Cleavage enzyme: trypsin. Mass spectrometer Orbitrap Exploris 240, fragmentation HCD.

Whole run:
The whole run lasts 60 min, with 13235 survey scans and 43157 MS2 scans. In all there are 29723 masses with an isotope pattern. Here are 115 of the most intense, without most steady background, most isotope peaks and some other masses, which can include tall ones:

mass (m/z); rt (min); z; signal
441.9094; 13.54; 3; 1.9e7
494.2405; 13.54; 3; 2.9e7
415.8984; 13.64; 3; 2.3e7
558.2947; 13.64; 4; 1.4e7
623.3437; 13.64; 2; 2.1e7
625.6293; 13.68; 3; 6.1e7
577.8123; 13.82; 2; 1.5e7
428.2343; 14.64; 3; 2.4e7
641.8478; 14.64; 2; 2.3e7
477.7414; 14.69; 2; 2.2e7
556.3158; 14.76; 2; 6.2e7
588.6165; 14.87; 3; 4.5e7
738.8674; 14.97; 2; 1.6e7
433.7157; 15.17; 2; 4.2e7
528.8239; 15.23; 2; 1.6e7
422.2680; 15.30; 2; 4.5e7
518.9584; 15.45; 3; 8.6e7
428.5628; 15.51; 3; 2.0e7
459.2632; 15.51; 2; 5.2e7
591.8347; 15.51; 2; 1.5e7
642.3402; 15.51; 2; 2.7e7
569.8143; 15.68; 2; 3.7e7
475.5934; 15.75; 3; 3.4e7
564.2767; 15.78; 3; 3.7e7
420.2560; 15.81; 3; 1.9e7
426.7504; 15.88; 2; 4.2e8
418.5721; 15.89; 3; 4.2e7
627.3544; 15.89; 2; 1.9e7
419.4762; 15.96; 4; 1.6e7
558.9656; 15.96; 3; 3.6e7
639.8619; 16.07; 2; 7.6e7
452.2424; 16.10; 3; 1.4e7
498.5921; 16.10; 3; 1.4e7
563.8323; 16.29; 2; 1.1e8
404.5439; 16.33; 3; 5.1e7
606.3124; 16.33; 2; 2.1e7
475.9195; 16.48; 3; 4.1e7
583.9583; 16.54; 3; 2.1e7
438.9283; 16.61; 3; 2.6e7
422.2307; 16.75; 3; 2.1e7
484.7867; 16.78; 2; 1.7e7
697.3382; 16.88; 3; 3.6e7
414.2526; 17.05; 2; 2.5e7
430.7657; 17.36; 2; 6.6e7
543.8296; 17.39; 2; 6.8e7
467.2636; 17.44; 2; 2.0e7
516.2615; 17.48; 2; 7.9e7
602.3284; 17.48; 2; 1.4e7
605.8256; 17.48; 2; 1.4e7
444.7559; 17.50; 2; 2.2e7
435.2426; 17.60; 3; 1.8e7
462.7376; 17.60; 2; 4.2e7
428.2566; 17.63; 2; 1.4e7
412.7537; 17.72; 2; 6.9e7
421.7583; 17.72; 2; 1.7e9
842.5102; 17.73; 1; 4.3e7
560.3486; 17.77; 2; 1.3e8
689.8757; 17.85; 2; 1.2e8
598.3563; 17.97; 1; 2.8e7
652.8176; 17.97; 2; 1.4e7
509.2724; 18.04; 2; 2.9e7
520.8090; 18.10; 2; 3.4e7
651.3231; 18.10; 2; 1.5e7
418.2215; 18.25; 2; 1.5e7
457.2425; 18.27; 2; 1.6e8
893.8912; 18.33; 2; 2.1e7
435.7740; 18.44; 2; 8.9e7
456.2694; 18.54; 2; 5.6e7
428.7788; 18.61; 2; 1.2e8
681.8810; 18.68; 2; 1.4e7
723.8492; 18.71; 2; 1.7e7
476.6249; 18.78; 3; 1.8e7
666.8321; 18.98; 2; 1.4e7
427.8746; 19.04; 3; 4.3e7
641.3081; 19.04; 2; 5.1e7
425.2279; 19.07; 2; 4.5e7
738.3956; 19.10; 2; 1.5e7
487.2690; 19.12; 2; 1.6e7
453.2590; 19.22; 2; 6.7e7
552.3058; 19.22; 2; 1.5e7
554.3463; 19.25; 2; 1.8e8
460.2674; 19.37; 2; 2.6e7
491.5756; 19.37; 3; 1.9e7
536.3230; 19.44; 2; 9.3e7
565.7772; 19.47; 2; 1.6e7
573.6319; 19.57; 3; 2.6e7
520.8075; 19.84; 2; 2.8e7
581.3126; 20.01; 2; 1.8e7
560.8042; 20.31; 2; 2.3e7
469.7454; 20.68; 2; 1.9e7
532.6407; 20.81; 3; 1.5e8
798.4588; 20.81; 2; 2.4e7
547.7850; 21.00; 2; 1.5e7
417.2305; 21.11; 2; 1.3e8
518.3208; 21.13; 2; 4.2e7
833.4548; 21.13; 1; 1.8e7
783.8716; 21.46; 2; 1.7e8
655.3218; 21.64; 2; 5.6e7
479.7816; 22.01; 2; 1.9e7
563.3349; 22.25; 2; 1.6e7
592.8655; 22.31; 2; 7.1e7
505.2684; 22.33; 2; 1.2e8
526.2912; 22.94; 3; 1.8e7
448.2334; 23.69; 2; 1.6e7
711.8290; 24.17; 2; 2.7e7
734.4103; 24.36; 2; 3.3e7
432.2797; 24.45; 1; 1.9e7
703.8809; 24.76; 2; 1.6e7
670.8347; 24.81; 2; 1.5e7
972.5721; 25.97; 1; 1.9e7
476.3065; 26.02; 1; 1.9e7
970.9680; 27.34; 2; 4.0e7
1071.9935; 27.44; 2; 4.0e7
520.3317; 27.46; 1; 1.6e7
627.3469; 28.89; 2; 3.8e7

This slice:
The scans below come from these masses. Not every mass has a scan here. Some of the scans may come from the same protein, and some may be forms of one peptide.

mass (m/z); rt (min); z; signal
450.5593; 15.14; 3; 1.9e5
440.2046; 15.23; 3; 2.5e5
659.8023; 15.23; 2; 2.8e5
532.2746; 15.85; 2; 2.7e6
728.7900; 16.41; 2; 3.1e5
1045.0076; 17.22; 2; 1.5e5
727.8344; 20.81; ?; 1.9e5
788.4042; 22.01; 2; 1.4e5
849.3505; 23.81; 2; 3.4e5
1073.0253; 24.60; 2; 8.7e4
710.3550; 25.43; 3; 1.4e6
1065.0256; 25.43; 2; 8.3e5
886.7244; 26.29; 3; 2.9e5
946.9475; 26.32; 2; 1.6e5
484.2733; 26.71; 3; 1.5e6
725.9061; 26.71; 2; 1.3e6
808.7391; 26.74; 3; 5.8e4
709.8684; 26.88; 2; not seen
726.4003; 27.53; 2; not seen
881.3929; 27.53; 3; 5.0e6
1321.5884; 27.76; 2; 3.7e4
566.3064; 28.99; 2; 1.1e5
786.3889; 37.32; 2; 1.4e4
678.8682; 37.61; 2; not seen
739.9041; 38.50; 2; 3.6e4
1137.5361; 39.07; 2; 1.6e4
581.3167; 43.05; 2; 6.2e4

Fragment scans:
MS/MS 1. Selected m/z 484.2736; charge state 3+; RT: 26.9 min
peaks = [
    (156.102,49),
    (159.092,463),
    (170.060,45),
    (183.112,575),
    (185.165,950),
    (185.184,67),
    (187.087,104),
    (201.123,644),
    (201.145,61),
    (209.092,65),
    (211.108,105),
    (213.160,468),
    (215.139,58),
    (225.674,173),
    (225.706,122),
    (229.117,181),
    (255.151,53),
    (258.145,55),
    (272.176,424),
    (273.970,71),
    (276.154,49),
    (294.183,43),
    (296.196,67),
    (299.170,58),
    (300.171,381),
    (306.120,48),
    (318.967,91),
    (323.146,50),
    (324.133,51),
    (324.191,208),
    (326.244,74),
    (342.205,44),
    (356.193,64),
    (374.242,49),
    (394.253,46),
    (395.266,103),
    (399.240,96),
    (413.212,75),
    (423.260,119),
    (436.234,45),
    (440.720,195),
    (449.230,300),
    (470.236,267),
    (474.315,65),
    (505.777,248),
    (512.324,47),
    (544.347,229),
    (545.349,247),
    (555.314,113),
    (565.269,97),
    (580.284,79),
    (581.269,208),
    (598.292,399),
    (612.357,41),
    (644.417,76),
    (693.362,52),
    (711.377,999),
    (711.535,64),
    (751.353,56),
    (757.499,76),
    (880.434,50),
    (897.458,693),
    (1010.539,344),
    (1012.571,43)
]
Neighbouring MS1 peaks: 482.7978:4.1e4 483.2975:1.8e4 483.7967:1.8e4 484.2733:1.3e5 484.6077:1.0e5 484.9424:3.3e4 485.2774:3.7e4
Peak annotations: 159.092 imm. W, 185.165 internal VL-CO, 201.123 a2, 211.108 b2-H2O, 213.160 internal VL, 229.117 b2, 258.145 y2-H2O, 272.176 internal LW-CO, 276.154 y2, 299.170 internal LQG, 300.171 internal LW, 323.146 internal QGH, 324.191 b3-H2O, 326.244 internal LVL, 342.205 b3, 356.193 y6²⁺, 399.240 internal VLW, 413.212 y3, 423.260 b4-H2O, 440.720 y7-NH3²⁺, 449.230 y7²⁺, 470.236 y4, 505.777 y8²⁺, 512.324 internal LVLW, 555.314 y9²⁺, 580.284 y5-H2O, 581.269 y5-NH3, 598.292 y5, 693.362 y6-H2O, 711.377 y6, 880.434 y7-NH3, 897.458 y7, 1010.539 y8
Top hit: EVLVLWLQGHEK
Assignment confidence: 0.99

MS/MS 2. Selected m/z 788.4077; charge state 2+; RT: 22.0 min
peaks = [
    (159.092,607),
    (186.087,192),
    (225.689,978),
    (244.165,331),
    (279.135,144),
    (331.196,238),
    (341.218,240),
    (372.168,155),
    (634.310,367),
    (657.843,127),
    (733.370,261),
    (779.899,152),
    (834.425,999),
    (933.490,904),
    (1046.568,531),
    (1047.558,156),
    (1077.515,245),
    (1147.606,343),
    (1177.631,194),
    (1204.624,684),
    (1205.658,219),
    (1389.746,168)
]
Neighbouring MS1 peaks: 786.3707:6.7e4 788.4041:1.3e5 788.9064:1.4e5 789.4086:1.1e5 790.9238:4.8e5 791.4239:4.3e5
Peak annotations: 159.092 imm. W, 186.087 internal GQ, 244.165 y2, 331.196 y3, 372.168 b3, 634.310 y6, 657.843 y13-H2O²⁺, 733.370 y7, 779.899 precursor-NH3²⁺, 834.425 y8, 933.490 y9, 1046.568 y10, 1147.606 y11, 1204.624 y12, 1389.746 y14
Top hit: WGQGTLVTVSSESPK
Assignment confidence: 0.99

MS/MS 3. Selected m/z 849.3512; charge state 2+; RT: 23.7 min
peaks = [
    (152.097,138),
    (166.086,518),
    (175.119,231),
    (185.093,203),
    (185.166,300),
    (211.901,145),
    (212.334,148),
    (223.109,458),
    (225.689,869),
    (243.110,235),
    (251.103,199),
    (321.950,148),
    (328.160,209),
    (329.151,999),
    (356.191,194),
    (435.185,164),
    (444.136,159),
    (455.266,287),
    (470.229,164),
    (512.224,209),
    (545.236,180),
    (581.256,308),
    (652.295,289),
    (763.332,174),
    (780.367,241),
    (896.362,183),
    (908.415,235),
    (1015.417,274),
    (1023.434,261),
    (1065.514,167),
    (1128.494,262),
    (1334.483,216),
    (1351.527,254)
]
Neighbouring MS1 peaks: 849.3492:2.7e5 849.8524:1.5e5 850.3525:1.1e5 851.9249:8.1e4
Peak annotations: 166.086 y1, 223.109 a2, 251.103 b2, 328.160 internal QAQ, 329.151 y2, 435.185 b4-H2O, 581.256 b5, 652.295 b6, 763.332 b7-NH3, 908.415 b8, 1023.434 b9, 1351.527 b13-H2O
Top hit: YSTTQAQQDSDGSYF
Assignment confidence: 0.99

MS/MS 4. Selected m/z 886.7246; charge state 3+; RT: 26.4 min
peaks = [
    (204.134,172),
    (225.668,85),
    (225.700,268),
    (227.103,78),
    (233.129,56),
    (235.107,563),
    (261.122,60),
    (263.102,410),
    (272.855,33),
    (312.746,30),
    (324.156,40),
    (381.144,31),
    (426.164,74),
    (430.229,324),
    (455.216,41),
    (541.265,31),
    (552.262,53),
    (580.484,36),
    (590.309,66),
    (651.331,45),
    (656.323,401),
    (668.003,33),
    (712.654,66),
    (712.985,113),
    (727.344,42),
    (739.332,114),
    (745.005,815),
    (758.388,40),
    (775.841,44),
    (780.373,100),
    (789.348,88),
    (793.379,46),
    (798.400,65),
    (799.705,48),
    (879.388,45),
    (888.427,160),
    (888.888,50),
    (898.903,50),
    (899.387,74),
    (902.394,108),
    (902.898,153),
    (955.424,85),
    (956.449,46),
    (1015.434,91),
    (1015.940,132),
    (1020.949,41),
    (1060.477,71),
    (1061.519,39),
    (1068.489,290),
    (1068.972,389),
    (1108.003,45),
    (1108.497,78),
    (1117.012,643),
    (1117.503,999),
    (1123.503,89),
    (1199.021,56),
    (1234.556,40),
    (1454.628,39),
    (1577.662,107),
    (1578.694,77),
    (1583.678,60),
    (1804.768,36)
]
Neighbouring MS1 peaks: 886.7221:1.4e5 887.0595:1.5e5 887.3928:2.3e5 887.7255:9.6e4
Peak annotations: 204.134 y2, 235.107 a2, 263.102 b2, 324.156 internal PPE, 426.164 b3, 430.229 y4, 455.216 internal PEID, 541.265 y5-H2O, 552.262 internal PPEID, 651.331 internal PPEIDV, 656.323 y6, 745.005 y19³⁺, 793.379 y7, 898.903 y15²⁺, 955.424 y16²⁺, 1068.489 y18²⁺, 1108.003 y19-H2O²⁺, 1108.497 y19-NH3²⁺, 1117.012 y19²⁺, 1123.503 y10, 1234.556 y11-NH3
Top hit: DFYPPEIDVEW[Oxidation]QSNEHPEPEGK
Assignment confidence: 0.35
Competing matches: another sequence or form - 0.65

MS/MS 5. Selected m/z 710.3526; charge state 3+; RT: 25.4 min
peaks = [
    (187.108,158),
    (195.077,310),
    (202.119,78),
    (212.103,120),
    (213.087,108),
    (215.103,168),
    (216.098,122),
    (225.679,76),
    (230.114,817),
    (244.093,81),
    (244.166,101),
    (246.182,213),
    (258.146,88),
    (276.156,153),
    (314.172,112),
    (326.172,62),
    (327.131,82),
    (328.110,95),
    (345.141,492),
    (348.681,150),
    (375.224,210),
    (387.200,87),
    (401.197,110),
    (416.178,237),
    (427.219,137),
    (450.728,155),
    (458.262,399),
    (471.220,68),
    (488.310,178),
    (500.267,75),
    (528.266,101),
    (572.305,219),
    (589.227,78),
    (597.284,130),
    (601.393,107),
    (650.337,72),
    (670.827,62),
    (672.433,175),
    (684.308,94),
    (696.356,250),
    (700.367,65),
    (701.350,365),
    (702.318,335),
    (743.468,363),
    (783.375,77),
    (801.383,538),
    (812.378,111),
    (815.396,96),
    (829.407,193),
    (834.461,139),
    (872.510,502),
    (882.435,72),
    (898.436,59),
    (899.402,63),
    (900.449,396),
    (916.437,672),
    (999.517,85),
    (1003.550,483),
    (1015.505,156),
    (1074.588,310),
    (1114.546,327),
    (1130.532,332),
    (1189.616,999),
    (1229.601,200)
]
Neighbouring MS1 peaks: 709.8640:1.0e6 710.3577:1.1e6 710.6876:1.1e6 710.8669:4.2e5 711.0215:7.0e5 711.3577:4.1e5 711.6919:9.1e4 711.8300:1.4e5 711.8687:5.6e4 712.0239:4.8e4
Peak annotations: 246.182 y2, 314.172 internal VVD, 326.172 internal PEV, 327.131 internal NPD, 345.141 internal SQE, 427.219 b4, 458.262 y4, 528.266 b5, 572.305 y5, 684.308 b6-H2O, 701.350 y6, 702.318 b6, 783.375 b7-H2O, 801.383 b7, 812.378 y7-NH3, 829.407 y7, 882.435 b8-H2O, 898.436 y8-H2O, 900.449 b8, 916.437 y8, 999.517 b9, 1015.505 y9, 1114.546 b10, 1130.532 y10, 1229.601 y11
Top hit: TPEVTC[Propionamide]VVVDVSQENPDVK
Assignment confidence: 0.99

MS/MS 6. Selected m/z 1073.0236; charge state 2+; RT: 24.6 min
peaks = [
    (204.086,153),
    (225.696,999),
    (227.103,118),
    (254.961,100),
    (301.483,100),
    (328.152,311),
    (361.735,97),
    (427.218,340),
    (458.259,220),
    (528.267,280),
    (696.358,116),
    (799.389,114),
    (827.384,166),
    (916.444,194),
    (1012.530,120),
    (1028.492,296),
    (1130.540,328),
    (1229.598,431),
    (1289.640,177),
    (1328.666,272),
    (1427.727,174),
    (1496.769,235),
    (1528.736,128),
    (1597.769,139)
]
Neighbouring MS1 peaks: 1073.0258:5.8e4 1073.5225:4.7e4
Peak annotations: no assignments
Top hit: not identified

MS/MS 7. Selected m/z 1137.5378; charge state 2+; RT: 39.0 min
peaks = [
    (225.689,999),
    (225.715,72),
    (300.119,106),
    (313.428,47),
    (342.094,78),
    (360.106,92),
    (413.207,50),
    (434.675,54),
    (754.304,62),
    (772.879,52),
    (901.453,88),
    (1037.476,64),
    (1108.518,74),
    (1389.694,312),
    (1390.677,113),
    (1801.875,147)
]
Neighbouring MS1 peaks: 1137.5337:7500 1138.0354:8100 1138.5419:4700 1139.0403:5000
Peak annotations: 300.119 internal PSD, 342.094 b3-H2O, 360.106 b3, 413.207 internal DLPS, 754.304 b7-H2O, 901.453 y17²⁺, 1037.476 y9, 1108.518 y10, 1389.694 y13, 1801.875 y17
Top hit: EDDLPSDLPALAADFAEDKEI
Assignment confidence: 0.90

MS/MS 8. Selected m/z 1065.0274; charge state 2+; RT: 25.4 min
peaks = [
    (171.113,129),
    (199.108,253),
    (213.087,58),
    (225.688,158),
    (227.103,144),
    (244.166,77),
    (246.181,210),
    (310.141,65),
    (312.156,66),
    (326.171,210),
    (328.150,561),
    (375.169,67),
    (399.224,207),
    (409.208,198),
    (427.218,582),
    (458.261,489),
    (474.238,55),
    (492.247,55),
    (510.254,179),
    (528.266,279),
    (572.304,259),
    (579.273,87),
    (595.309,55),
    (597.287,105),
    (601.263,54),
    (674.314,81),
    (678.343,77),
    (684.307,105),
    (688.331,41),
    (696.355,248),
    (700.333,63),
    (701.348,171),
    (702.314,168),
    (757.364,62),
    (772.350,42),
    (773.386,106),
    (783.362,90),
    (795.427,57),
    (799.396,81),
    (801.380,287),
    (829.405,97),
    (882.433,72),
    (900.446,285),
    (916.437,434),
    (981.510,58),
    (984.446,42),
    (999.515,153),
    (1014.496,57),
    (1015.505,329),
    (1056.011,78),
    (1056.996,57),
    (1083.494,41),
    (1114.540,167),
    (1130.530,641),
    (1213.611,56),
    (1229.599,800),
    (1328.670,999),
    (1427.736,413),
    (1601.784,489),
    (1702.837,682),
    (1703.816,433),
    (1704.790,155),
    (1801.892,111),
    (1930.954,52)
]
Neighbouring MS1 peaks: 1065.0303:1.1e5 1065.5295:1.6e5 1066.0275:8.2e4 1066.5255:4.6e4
Same neutral mass as scan 5, at another charge and at about the same time. Shared peaks include that scan's y4, y5, y6, y7, y8, y9, y10 and y11.
Peak annotations: 171.113 a2, 199.108 b2, 213.087 internal PD, 227.103 internal PE, 246.181 y2, 310.141 b3-H2O, 312.156 internal PDV, 326.171 internal PEV, 328.150 b3, 375.169 internal VTC[Propionamide], 399.224 a4, 409.208 b4-H2O, 427.218 b4, 458.261 y4, 474.238 internal VTC[Propionamide]V, 510.254 b5-H2O, 528.266 b5, 572.304 y5, 601.263 internal PEVTC[Propionamide], 674.314 a6, 684.307 b6-H2O, 700.333 internal PEVTC[Propionamide]V, 701.348 y6, 702.314 b6, 773.386 a7, 801.380 b7, 829.405 y7, 882.433 b8-H2O, 900.446 b8, 916.437 y8, 981.510 b9-H2O, 999.515 b9, 1014.496 y18²⁺, 1015.505 y9, 1056.011 precursor-H2O²⁺, 1114.540 b10, 1130.530 y10, 1213.611 b11, 1229.599 y11, 1328.670 y12, 1427.736 y13, 1601.784 y14, 1702.837 y15, 1801.892 y16, 1930.954 y17
Top hit: TPEVTC[Propionamide]VVVDVSQENPDVK
Assignment confidence: 0.99

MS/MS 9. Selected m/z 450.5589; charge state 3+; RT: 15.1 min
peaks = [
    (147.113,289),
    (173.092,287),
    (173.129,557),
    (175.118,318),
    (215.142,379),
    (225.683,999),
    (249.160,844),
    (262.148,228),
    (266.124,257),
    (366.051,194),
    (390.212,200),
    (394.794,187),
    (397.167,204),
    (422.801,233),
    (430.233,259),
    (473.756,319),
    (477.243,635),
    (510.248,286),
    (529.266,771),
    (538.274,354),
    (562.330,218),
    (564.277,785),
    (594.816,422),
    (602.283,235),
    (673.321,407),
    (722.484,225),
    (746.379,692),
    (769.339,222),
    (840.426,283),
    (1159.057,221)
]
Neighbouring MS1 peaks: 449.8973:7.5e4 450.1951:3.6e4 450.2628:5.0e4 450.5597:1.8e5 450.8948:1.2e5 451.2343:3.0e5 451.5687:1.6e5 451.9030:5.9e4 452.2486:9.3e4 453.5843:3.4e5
Peak annotations: 175.118 y1, 262.148 y2, 266.124 internal AGH, 397.167 b4, 477.243 y5, 510.248 b5, 564.277 y6, 673.321 b6, 840.426 y8
Top hit: MAGHIYISGSASR
Assignment confidence: 0.99

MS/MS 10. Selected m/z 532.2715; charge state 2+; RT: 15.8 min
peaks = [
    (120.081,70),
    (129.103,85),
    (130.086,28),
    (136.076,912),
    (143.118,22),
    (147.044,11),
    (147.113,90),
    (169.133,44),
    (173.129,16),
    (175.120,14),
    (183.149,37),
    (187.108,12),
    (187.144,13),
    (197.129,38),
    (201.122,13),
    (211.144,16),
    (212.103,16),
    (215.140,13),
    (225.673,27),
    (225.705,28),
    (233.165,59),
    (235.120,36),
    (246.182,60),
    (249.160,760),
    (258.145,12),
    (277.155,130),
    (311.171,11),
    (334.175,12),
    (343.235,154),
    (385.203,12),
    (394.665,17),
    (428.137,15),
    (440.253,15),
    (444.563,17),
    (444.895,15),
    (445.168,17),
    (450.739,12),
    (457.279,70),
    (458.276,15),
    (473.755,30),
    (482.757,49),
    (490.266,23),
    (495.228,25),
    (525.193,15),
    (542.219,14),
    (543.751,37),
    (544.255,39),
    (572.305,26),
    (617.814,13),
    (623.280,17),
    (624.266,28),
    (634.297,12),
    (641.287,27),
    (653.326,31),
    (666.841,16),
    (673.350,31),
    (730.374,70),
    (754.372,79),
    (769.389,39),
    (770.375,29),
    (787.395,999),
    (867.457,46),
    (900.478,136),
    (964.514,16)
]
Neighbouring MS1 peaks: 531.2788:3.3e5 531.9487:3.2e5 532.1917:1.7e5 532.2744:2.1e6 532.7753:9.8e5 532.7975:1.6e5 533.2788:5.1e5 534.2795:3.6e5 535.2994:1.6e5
Peak annotations: 129.103 y1-H2O, 130.086 y1-NH3, 136.076 imm. Y, 147.113 y1, 169.133 internal PV-CO, 197.129 internal PV, 212.103 internal NP, 246.182 y2, 249.160 a2, 277.155 b2, 311.171 internal NPV, 334.175 b3, 343.235 y3, 440.253 y4-NH3, 450.739 y9²⁺, 457.279 y4, 572.305 y5, 673.350 y6, 730.374 y7, 769.389 y8-H2O, 770.375 y8-NH3, 787.395 y8, 900.478 y9
Top hit: YLGGTDNPVK
Assignment confidence: 0.90
Competing matches: YLGGTNDPVK - 0.05
The evidence is split between these peptides.

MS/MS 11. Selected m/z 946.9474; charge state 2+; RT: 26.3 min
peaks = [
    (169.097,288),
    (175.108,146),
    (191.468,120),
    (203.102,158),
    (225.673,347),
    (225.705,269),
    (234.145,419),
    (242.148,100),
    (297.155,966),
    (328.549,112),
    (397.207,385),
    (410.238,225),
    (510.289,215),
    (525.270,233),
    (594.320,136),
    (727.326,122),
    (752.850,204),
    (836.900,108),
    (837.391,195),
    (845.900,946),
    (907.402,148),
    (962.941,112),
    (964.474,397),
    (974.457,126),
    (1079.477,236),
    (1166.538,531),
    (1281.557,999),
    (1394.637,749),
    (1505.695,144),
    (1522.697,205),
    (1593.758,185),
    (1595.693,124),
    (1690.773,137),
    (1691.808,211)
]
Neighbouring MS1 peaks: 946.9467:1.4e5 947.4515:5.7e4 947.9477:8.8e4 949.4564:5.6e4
Peak annotations: 169.097 internal PA, 175.108 a2, 203.102 b2, 234.145 y2, 242.148 internal QL, 297.155 internal PAQ, 397.207 y3, 410.238 internal PAQL, 510.289 y4, 594.320 b6-H2O, 752.850 y13-H2O²⁺, 836.900 y15-H2O²⁺, 837.391 y15-NH3²⁺, 845.900 y15²⁺, 964.474 y8, 1166.538 y10, 1281.557 y11, 1394.637 y12, 1505.695 y13-NH3, 1522.697 y13, 1593.758 y14, 1690.773 y15
Top hit: TTPAQLDSDGSYFLYSK
Assignment confidence: 0.99

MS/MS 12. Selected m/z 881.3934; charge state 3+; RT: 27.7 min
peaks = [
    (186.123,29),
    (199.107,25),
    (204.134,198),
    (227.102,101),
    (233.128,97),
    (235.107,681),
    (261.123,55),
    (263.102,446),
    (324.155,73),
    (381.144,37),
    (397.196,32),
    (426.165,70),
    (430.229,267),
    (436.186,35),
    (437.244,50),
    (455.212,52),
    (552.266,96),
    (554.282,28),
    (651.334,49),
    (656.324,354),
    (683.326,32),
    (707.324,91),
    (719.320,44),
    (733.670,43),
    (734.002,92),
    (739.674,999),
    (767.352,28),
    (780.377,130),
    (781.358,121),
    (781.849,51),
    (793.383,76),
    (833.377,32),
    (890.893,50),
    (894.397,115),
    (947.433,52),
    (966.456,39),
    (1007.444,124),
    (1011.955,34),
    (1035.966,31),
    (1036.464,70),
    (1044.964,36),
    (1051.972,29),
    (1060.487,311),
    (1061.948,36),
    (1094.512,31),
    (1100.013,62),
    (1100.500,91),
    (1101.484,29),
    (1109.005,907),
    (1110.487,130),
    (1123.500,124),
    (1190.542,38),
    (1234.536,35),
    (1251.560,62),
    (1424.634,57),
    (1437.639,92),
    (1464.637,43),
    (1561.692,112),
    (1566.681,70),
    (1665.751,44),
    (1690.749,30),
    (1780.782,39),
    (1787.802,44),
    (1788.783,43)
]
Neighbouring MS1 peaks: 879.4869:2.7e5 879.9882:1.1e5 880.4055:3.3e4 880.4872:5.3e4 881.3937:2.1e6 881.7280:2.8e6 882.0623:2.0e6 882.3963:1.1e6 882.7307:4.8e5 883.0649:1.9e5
Peak annotations: 186.123 y2-H2O, 199.107 internal PE-CO, 204.134 y2, 227.102 internal PE, 233.128 internal YP-CO, 235.107 a2, 261.123 internal YP, 263.102 b2, 324.155 internal PPE, 397.196 y7²⁺, 426.165 b3, 430.229 y4, 455.212 internal PEID, 552.266 internal PPEID, 554.282 internal PEIDV, 651.334 internal PPEIDV, 656.324 y6, 683.326 internal PEIDVE, 719.320 y12²⁺, 739.674 y19³⁺, 793.383 y7, 833.377 y14²⁺, 890.893 y15²⁺, 947.433 y16²⁺, 1011.955 y17²⁺, 1036.464 y9, 1051.972 y18-NH3²⁺, 1060.487 y18²⁺, 1100.500 y19-NH3²⁺, 1109.005 y19²⁺, 1123.500 y10, 1190.542 y20²⁺, 1234.536 y11-NH3, 1251.560 y11, 1437.639 y12, 1566.681 y13, 1665.751 y14, 1780.782 y15
Top hit: DFYPPEIDVEWQSNEHPEPEGK
Assignment confidence: 0.99

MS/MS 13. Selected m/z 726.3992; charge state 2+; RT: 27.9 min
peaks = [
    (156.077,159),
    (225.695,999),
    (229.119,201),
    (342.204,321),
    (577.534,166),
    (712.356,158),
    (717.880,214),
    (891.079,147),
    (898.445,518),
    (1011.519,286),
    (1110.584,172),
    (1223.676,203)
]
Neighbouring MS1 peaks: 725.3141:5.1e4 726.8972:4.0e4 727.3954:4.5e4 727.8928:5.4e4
Relative to scan 1, this peptide measures about 0.98 Da heavier. Shared peaks include scan 1's b2 and b3. Moved by the same mass: scan 1's y6 to 712.356, y7 to 898.445, y8 to 1011.519.
Peak annotations: 229.119 b2, 342.204 b3, 712.356 y6, 717.880 precursor-NH3²⁺, 898.445 y7, 1011.519 y8, 1110.584 y9, 1223.676 y10
Top hit: EVLVLWLQ[Deamidated]GHEK
Assignment confidence: 0.80
Competing matches: another sequence or form - 0.20

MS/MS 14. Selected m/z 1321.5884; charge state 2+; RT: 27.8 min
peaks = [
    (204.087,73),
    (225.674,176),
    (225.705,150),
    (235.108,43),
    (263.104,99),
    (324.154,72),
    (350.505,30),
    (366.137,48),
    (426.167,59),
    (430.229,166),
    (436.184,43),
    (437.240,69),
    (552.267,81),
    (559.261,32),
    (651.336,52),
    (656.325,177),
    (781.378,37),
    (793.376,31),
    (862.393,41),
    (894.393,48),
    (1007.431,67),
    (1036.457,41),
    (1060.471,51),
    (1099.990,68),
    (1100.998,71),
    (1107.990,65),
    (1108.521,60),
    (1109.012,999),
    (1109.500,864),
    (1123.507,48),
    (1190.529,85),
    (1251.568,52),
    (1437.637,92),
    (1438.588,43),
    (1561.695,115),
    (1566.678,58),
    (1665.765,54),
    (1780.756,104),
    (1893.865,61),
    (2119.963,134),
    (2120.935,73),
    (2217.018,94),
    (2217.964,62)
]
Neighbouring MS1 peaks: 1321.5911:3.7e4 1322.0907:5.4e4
The same neutral mass as scan 12, in a different charge state and at about the same time. Shared peaks include that scan's y11, y12, y13, y14, y15, y18²⁺, y19²⁺ and y20²⁺.
Peak annotations: 235.108 a2, 263.104 b2, 324.154 internal PPE, 426.167 b3, 430.229 y4, 437.240 internal PPEI, 552.267 internal PPEID, 559.261 y5, 651.336 internal PPEIDV, 656.325 y6, 793.376 y7, 862.393 b7, 1036.457 y9, 1060.471 y18²⁺, 1099.990 y19-H2O²⁺, 1109.012 y19²⁺, 1123.507 y10, 1190.529 y20²⁺, 1251.568 y11, 1437.637 y12, 1566.678 y13, 1665.765 y14, 1780.756 y15, 1893.865 y16, 2119.963 y18, 2217.018 y19
Top hit: DFYPPEIDVEWQSNEHPEPEGK
Assignment confidence: 0.99

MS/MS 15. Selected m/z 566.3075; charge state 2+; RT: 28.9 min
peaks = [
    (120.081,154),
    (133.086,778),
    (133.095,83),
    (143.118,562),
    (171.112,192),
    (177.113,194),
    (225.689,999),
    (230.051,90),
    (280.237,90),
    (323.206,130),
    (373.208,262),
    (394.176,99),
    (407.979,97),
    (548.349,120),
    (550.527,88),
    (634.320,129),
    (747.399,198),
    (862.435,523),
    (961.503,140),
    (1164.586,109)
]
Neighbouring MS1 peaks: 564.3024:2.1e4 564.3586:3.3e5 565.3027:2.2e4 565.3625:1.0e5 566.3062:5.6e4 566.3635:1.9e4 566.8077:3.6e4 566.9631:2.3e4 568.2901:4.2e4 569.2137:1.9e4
Peak annotations: 120.081 imm. F, 143.118 a2, 171.112 b2, 373.208 y3, 634.320 y5, 747.399 y6, 862.435 y7, 961.503 y8
Top hit: GLVDLFNPEK
Assignment confidence: 0.99

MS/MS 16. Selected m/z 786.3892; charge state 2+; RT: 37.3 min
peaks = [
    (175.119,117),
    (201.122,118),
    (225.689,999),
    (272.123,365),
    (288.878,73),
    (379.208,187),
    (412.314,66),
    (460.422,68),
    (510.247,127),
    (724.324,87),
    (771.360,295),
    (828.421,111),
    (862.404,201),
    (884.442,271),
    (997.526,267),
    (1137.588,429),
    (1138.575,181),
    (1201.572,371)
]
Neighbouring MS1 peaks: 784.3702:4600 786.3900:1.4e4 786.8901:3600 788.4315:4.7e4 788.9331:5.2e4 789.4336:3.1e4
Peak annotations: 175.119 y1, 272.123 b3, 379.208 y3, 510.247 y4, 771.360 y6, 884.442 y7, 997.526 y8, 1137.588 y10-CH4SO, 1201.572 y10
Top hit: AAEVGM[Oxidation]LLNFMGFR
Assignment confidence: 0.99

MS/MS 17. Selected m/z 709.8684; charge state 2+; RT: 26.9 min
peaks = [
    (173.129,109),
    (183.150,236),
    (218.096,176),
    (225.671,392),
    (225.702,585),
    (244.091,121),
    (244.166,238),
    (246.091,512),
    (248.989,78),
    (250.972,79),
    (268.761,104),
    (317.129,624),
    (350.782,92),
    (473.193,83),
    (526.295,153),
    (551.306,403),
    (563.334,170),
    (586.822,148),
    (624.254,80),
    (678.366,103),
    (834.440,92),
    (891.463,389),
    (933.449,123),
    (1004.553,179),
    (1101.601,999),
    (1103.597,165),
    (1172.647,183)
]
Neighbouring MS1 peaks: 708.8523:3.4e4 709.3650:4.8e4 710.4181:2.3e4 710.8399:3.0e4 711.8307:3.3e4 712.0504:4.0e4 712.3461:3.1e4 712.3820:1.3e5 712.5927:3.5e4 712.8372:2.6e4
Peak annotations: 218.096 a2, 246.091 b2, 317.129 b3, 551.306 y10²⁺, 563.334 y4, 586.822 y11²⁺, 678.366 y5, 834.440 y7, 891.463 y8, 1004.553 y9, 1101.601 y10, 1172.647 y11
Top hit: C[Propionamide]AAPLGGVDFQLR at M+1
Assignment confidence: 0.99

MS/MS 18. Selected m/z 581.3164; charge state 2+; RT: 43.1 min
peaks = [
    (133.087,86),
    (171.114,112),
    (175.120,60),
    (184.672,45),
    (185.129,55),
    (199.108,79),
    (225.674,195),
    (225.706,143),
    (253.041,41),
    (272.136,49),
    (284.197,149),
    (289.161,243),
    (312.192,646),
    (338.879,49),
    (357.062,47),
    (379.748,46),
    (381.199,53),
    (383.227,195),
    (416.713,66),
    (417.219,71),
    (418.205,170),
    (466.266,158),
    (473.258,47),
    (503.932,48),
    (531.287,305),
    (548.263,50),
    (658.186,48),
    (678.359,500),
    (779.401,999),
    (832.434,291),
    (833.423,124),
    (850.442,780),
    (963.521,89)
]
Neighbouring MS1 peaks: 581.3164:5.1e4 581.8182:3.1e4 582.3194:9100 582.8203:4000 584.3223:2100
Peak annotations: 171.114 a2, 175.120 y1, 185.129 internal LA, 199.108 b2, 272.136 y2-NH3, 284.197 a3, 289.161 y2, 312.192 b3, 381.199 y6-H2O²⁺, 383.227 b4, 416.713 y7-H2O²⁺, 417.219 y7-NH3²⁺, 418.205 y3, 466.266 b5-H2O, 473.258 y8-H2O²⁺, 531.287 y4, 678.359 y5, 779.401 y6, 832.434 y7-H2O, 833.423 y7-NH3, 850.442 y7, 963.521 y8
Top hit: [Formyl]-GILATFLENR
Assignment confidence: 0.90

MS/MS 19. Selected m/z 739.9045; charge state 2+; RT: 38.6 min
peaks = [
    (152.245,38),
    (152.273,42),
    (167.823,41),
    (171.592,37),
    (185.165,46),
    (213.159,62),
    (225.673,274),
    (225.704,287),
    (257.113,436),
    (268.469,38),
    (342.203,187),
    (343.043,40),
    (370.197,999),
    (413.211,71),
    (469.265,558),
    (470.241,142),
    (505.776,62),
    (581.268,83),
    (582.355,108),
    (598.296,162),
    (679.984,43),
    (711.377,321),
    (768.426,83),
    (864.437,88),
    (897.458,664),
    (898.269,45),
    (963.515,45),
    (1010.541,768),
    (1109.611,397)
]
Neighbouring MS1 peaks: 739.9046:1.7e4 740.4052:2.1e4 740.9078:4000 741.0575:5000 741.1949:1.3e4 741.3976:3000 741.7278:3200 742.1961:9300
Relative to scan 1, this peptide measures about 28.00 Da heavier. Shared peaks include scan 1's y3, y4, y5, y6, y7, y8 and y8²⁺. Moved by the same mass: scan 1's b2 to 257.113, b3 to 370.197.
Peak annotations: 185.165 internal VL-CO, 213.159 internal VL, 257.113 b2, 342.203 a3, 370.197 b3, 413.211 y3, 469.265 b4, 470.241 y4, 505.776 y8²⁺, 581.268 y5-NH3, 582.355 b5, 598.296 y5, 711.377 y6, 768.426 b6, 897.458 y7, 1010.541 y8, 1109.611 y9
Top hit: [Formyl]-EVLVLWLQGHEK
Assignment confidence: 0.90

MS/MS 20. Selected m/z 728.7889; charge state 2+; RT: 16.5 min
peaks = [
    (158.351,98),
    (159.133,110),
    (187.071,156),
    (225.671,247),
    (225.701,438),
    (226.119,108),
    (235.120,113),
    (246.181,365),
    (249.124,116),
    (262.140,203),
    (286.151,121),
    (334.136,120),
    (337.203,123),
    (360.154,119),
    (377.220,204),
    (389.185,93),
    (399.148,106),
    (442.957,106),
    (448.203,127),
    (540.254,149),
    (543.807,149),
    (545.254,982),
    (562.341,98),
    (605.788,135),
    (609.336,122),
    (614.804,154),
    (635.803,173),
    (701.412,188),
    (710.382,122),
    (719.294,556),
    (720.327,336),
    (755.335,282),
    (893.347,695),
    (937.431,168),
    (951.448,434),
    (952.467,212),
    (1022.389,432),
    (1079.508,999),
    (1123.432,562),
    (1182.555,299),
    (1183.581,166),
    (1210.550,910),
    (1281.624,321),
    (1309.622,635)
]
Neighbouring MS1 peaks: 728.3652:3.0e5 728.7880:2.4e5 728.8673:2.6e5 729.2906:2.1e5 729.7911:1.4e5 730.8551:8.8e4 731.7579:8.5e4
Peak annotations: 187.071 b2, 262.140 y2, 334.136 b3, 360.154 y6²⁺, 399.148 internal PADD, 448.203 y4, 545.254 y5, 719.294 y6, 893.347 y7, 1022.389 y8, 1123.432 y9
Top hit: ADFTEC[Propionamide]C[Propionamide]PADDK
Assignment confidence: 0.99

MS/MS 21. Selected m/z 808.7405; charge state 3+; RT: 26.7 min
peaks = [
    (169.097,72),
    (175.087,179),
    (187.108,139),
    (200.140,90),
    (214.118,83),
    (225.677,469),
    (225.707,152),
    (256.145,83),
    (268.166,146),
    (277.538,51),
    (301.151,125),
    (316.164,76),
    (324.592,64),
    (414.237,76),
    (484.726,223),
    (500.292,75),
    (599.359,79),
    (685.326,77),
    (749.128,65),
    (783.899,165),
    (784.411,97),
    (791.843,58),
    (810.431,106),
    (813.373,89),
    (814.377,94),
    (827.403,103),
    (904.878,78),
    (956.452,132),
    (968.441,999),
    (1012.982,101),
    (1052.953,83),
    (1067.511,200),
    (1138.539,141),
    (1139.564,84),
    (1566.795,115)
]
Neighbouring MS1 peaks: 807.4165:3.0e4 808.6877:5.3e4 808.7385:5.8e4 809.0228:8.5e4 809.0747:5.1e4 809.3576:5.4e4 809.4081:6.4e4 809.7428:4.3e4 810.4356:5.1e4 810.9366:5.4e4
Peak annotations: 169.097 b2-H2O, 187.108 b2, 214.118 internal VN, 268.166 b3-H2O, 301.151 internal SVN, 316.164 internal PAF, 414.237 internal SVNL, 484.726 y9²⁺, 599.359 internal PAFLAV, 685.326 y6, 783.899 y15²⁺, 814.377 y7, 827.403 y16²⁺, 956.452 y18²⁺, 968.441 y9, 1067.511 y10, 1138.539 y11, 1566.795 y15
Top hit: VSVNLEESPAFLAVPGEKEQGSH
Assignment confidence: 0.90

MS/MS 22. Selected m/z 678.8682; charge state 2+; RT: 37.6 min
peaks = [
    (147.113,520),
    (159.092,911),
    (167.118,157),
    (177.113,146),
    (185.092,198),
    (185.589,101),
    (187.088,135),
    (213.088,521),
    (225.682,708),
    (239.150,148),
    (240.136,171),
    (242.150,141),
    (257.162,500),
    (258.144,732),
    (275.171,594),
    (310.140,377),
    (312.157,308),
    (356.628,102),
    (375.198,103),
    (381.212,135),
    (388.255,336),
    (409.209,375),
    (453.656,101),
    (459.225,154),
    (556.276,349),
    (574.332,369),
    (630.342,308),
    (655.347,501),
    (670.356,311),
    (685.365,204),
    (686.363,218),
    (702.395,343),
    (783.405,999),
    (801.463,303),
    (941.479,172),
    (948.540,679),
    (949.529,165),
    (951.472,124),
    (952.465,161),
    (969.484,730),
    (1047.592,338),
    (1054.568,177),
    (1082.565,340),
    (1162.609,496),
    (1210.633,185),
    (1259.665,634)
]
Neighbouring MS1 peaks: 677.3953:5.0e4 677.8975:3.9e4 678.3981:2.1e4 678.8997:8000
Peak annotations: 147.113 y1, 159.092 imm. W, 167.118 a2, 185.092 internal PD-CO, 213.088 internal PD, 242.150 internal LQ, 257.162 y2-H2O, 258.144 y2-NH3, 275.171 y2, 310.140 b3, 312.157 internal PDV, 381.212 a4, 388.255 y3, 409.209 b4, 459.225 internal PDVF, 556.276 b5, 574.332 y4, 630.342 y10²⁺, 655.347 b6, 670.356 precursor-NH3²⁺, 685.365 y5-NH3, 702.395 y5, 783.405 b7, 801.463 y6, 948.540 y7, 951.472 b8-H2O, 952.465 b8-NH3, 969.484 b8, 1047.592 y8, 1054.568 a9, 1082.565 b9, 1162.609 y9, 1210.633 b10, 1259.665 y10
Top hit: PPDVFVQWLQK
Assignment confidence: 0.99

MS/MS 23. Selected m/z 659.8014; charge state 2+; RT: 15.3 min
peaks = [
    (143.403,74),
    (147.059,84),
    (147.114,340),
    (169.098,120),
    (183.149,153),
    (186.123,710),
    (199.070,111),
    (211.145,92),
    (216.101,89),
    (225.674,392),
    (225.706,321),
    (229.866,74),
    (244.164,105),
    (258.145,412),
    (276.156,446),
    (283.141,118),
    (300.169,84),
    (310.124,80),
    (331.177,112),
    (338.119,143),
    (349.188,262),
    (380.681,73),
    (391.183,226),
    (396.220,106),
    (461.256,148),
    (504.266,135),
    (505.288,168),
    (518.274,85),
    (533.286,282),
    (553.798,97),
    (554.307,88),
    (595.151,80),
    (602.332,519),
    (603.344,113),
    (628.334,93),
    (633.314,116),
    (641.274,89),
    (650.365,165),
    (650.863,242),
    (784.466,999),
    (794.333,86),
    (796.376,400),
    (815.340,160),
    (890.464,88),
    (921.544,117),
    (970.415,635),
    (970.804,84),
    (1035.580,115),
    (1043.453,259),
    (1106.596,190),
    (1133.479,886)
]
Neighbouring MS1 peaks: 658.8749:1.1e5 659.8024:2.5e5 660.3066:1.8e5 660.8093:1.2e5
Peak annotations: 147.114 y1, 169.098 b2-NH3, 186.123 b2, 258.145 y2-H2O, 276.156 y2, 310.124 internal YC[Propionamide]-CO, 331.177 b3-H2O, 338.119 internal YC[Propionamide], 349.188 b3, 391.183 y3, 504.266 y4, 633.314 y5, 796.376 y6, 815.340 b6, 970.415 y7, 1043.453 b8, 1133.479 y8
Top hit: GKYC[Propionamide]YELDEK
Assignment confidence: 0.99

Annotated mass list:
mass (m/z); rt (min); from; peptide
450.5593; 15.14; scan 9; MAGHIYISGSASR
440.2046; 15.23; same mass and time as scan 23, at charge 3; GKYC[Propionamide]YELDEK
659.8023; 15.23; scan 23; GKYC[Propionamide]YELDEK
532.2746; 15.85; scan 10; YLGGTDNPVK
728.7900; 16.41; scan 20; ADFTEC[Propionamide]C[Propionamide]PADDK
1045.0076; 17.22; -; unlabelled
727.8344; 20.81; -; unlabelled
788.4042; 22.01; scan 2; WGQGTLVTVSSESPK
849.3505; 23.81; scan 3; YSTTQAQQDSDGSYF
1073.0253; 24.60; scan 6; unlabelled
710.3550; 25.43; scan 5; TPEVTC[Propionamide]VVVDVSQENPDVK
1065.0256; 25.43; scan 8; TPEVTC[Propionamide]VVVDVSQENPDVK
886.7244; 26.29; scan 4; DFYPPEIDVEW[Oxidation]QSNEHPEPEGK (only a guess)
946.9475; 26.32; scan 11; TTPAQLDSDGSYFLYSK
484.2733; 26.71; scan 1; EVLVLWLQGHEK
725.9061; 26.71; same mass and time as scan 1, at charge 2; EVLVLWLQGHEK
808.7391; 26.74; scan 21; VSVNLEESPAFLAVPGEKEQGSH
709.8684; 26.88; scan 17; C[Propionamide]AAPLGGVDFQLR at M+1
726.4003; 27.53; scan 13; EVLVLWLQ[Deamidated]GHEK (uncertain)
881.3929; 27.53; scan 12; DFYPPEIDVEWQSNEHPEPEGK
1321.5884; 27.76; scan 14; DFYPPEIDVEWQSNEHPEPEGK
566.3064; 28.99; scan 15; GLVDLFNPEK
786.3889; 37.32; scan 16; AAEVGM[Oxidation]LLNFMGFR
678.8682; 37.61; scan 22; PPDVFVQWLQK
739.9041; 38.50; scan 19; [Formyl]-EVLVLWLQGHEK
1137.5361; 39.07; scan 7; EDDLPSDLPALAADFAEDKEI
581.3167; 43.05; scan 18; [Formyl]-GILATFLENR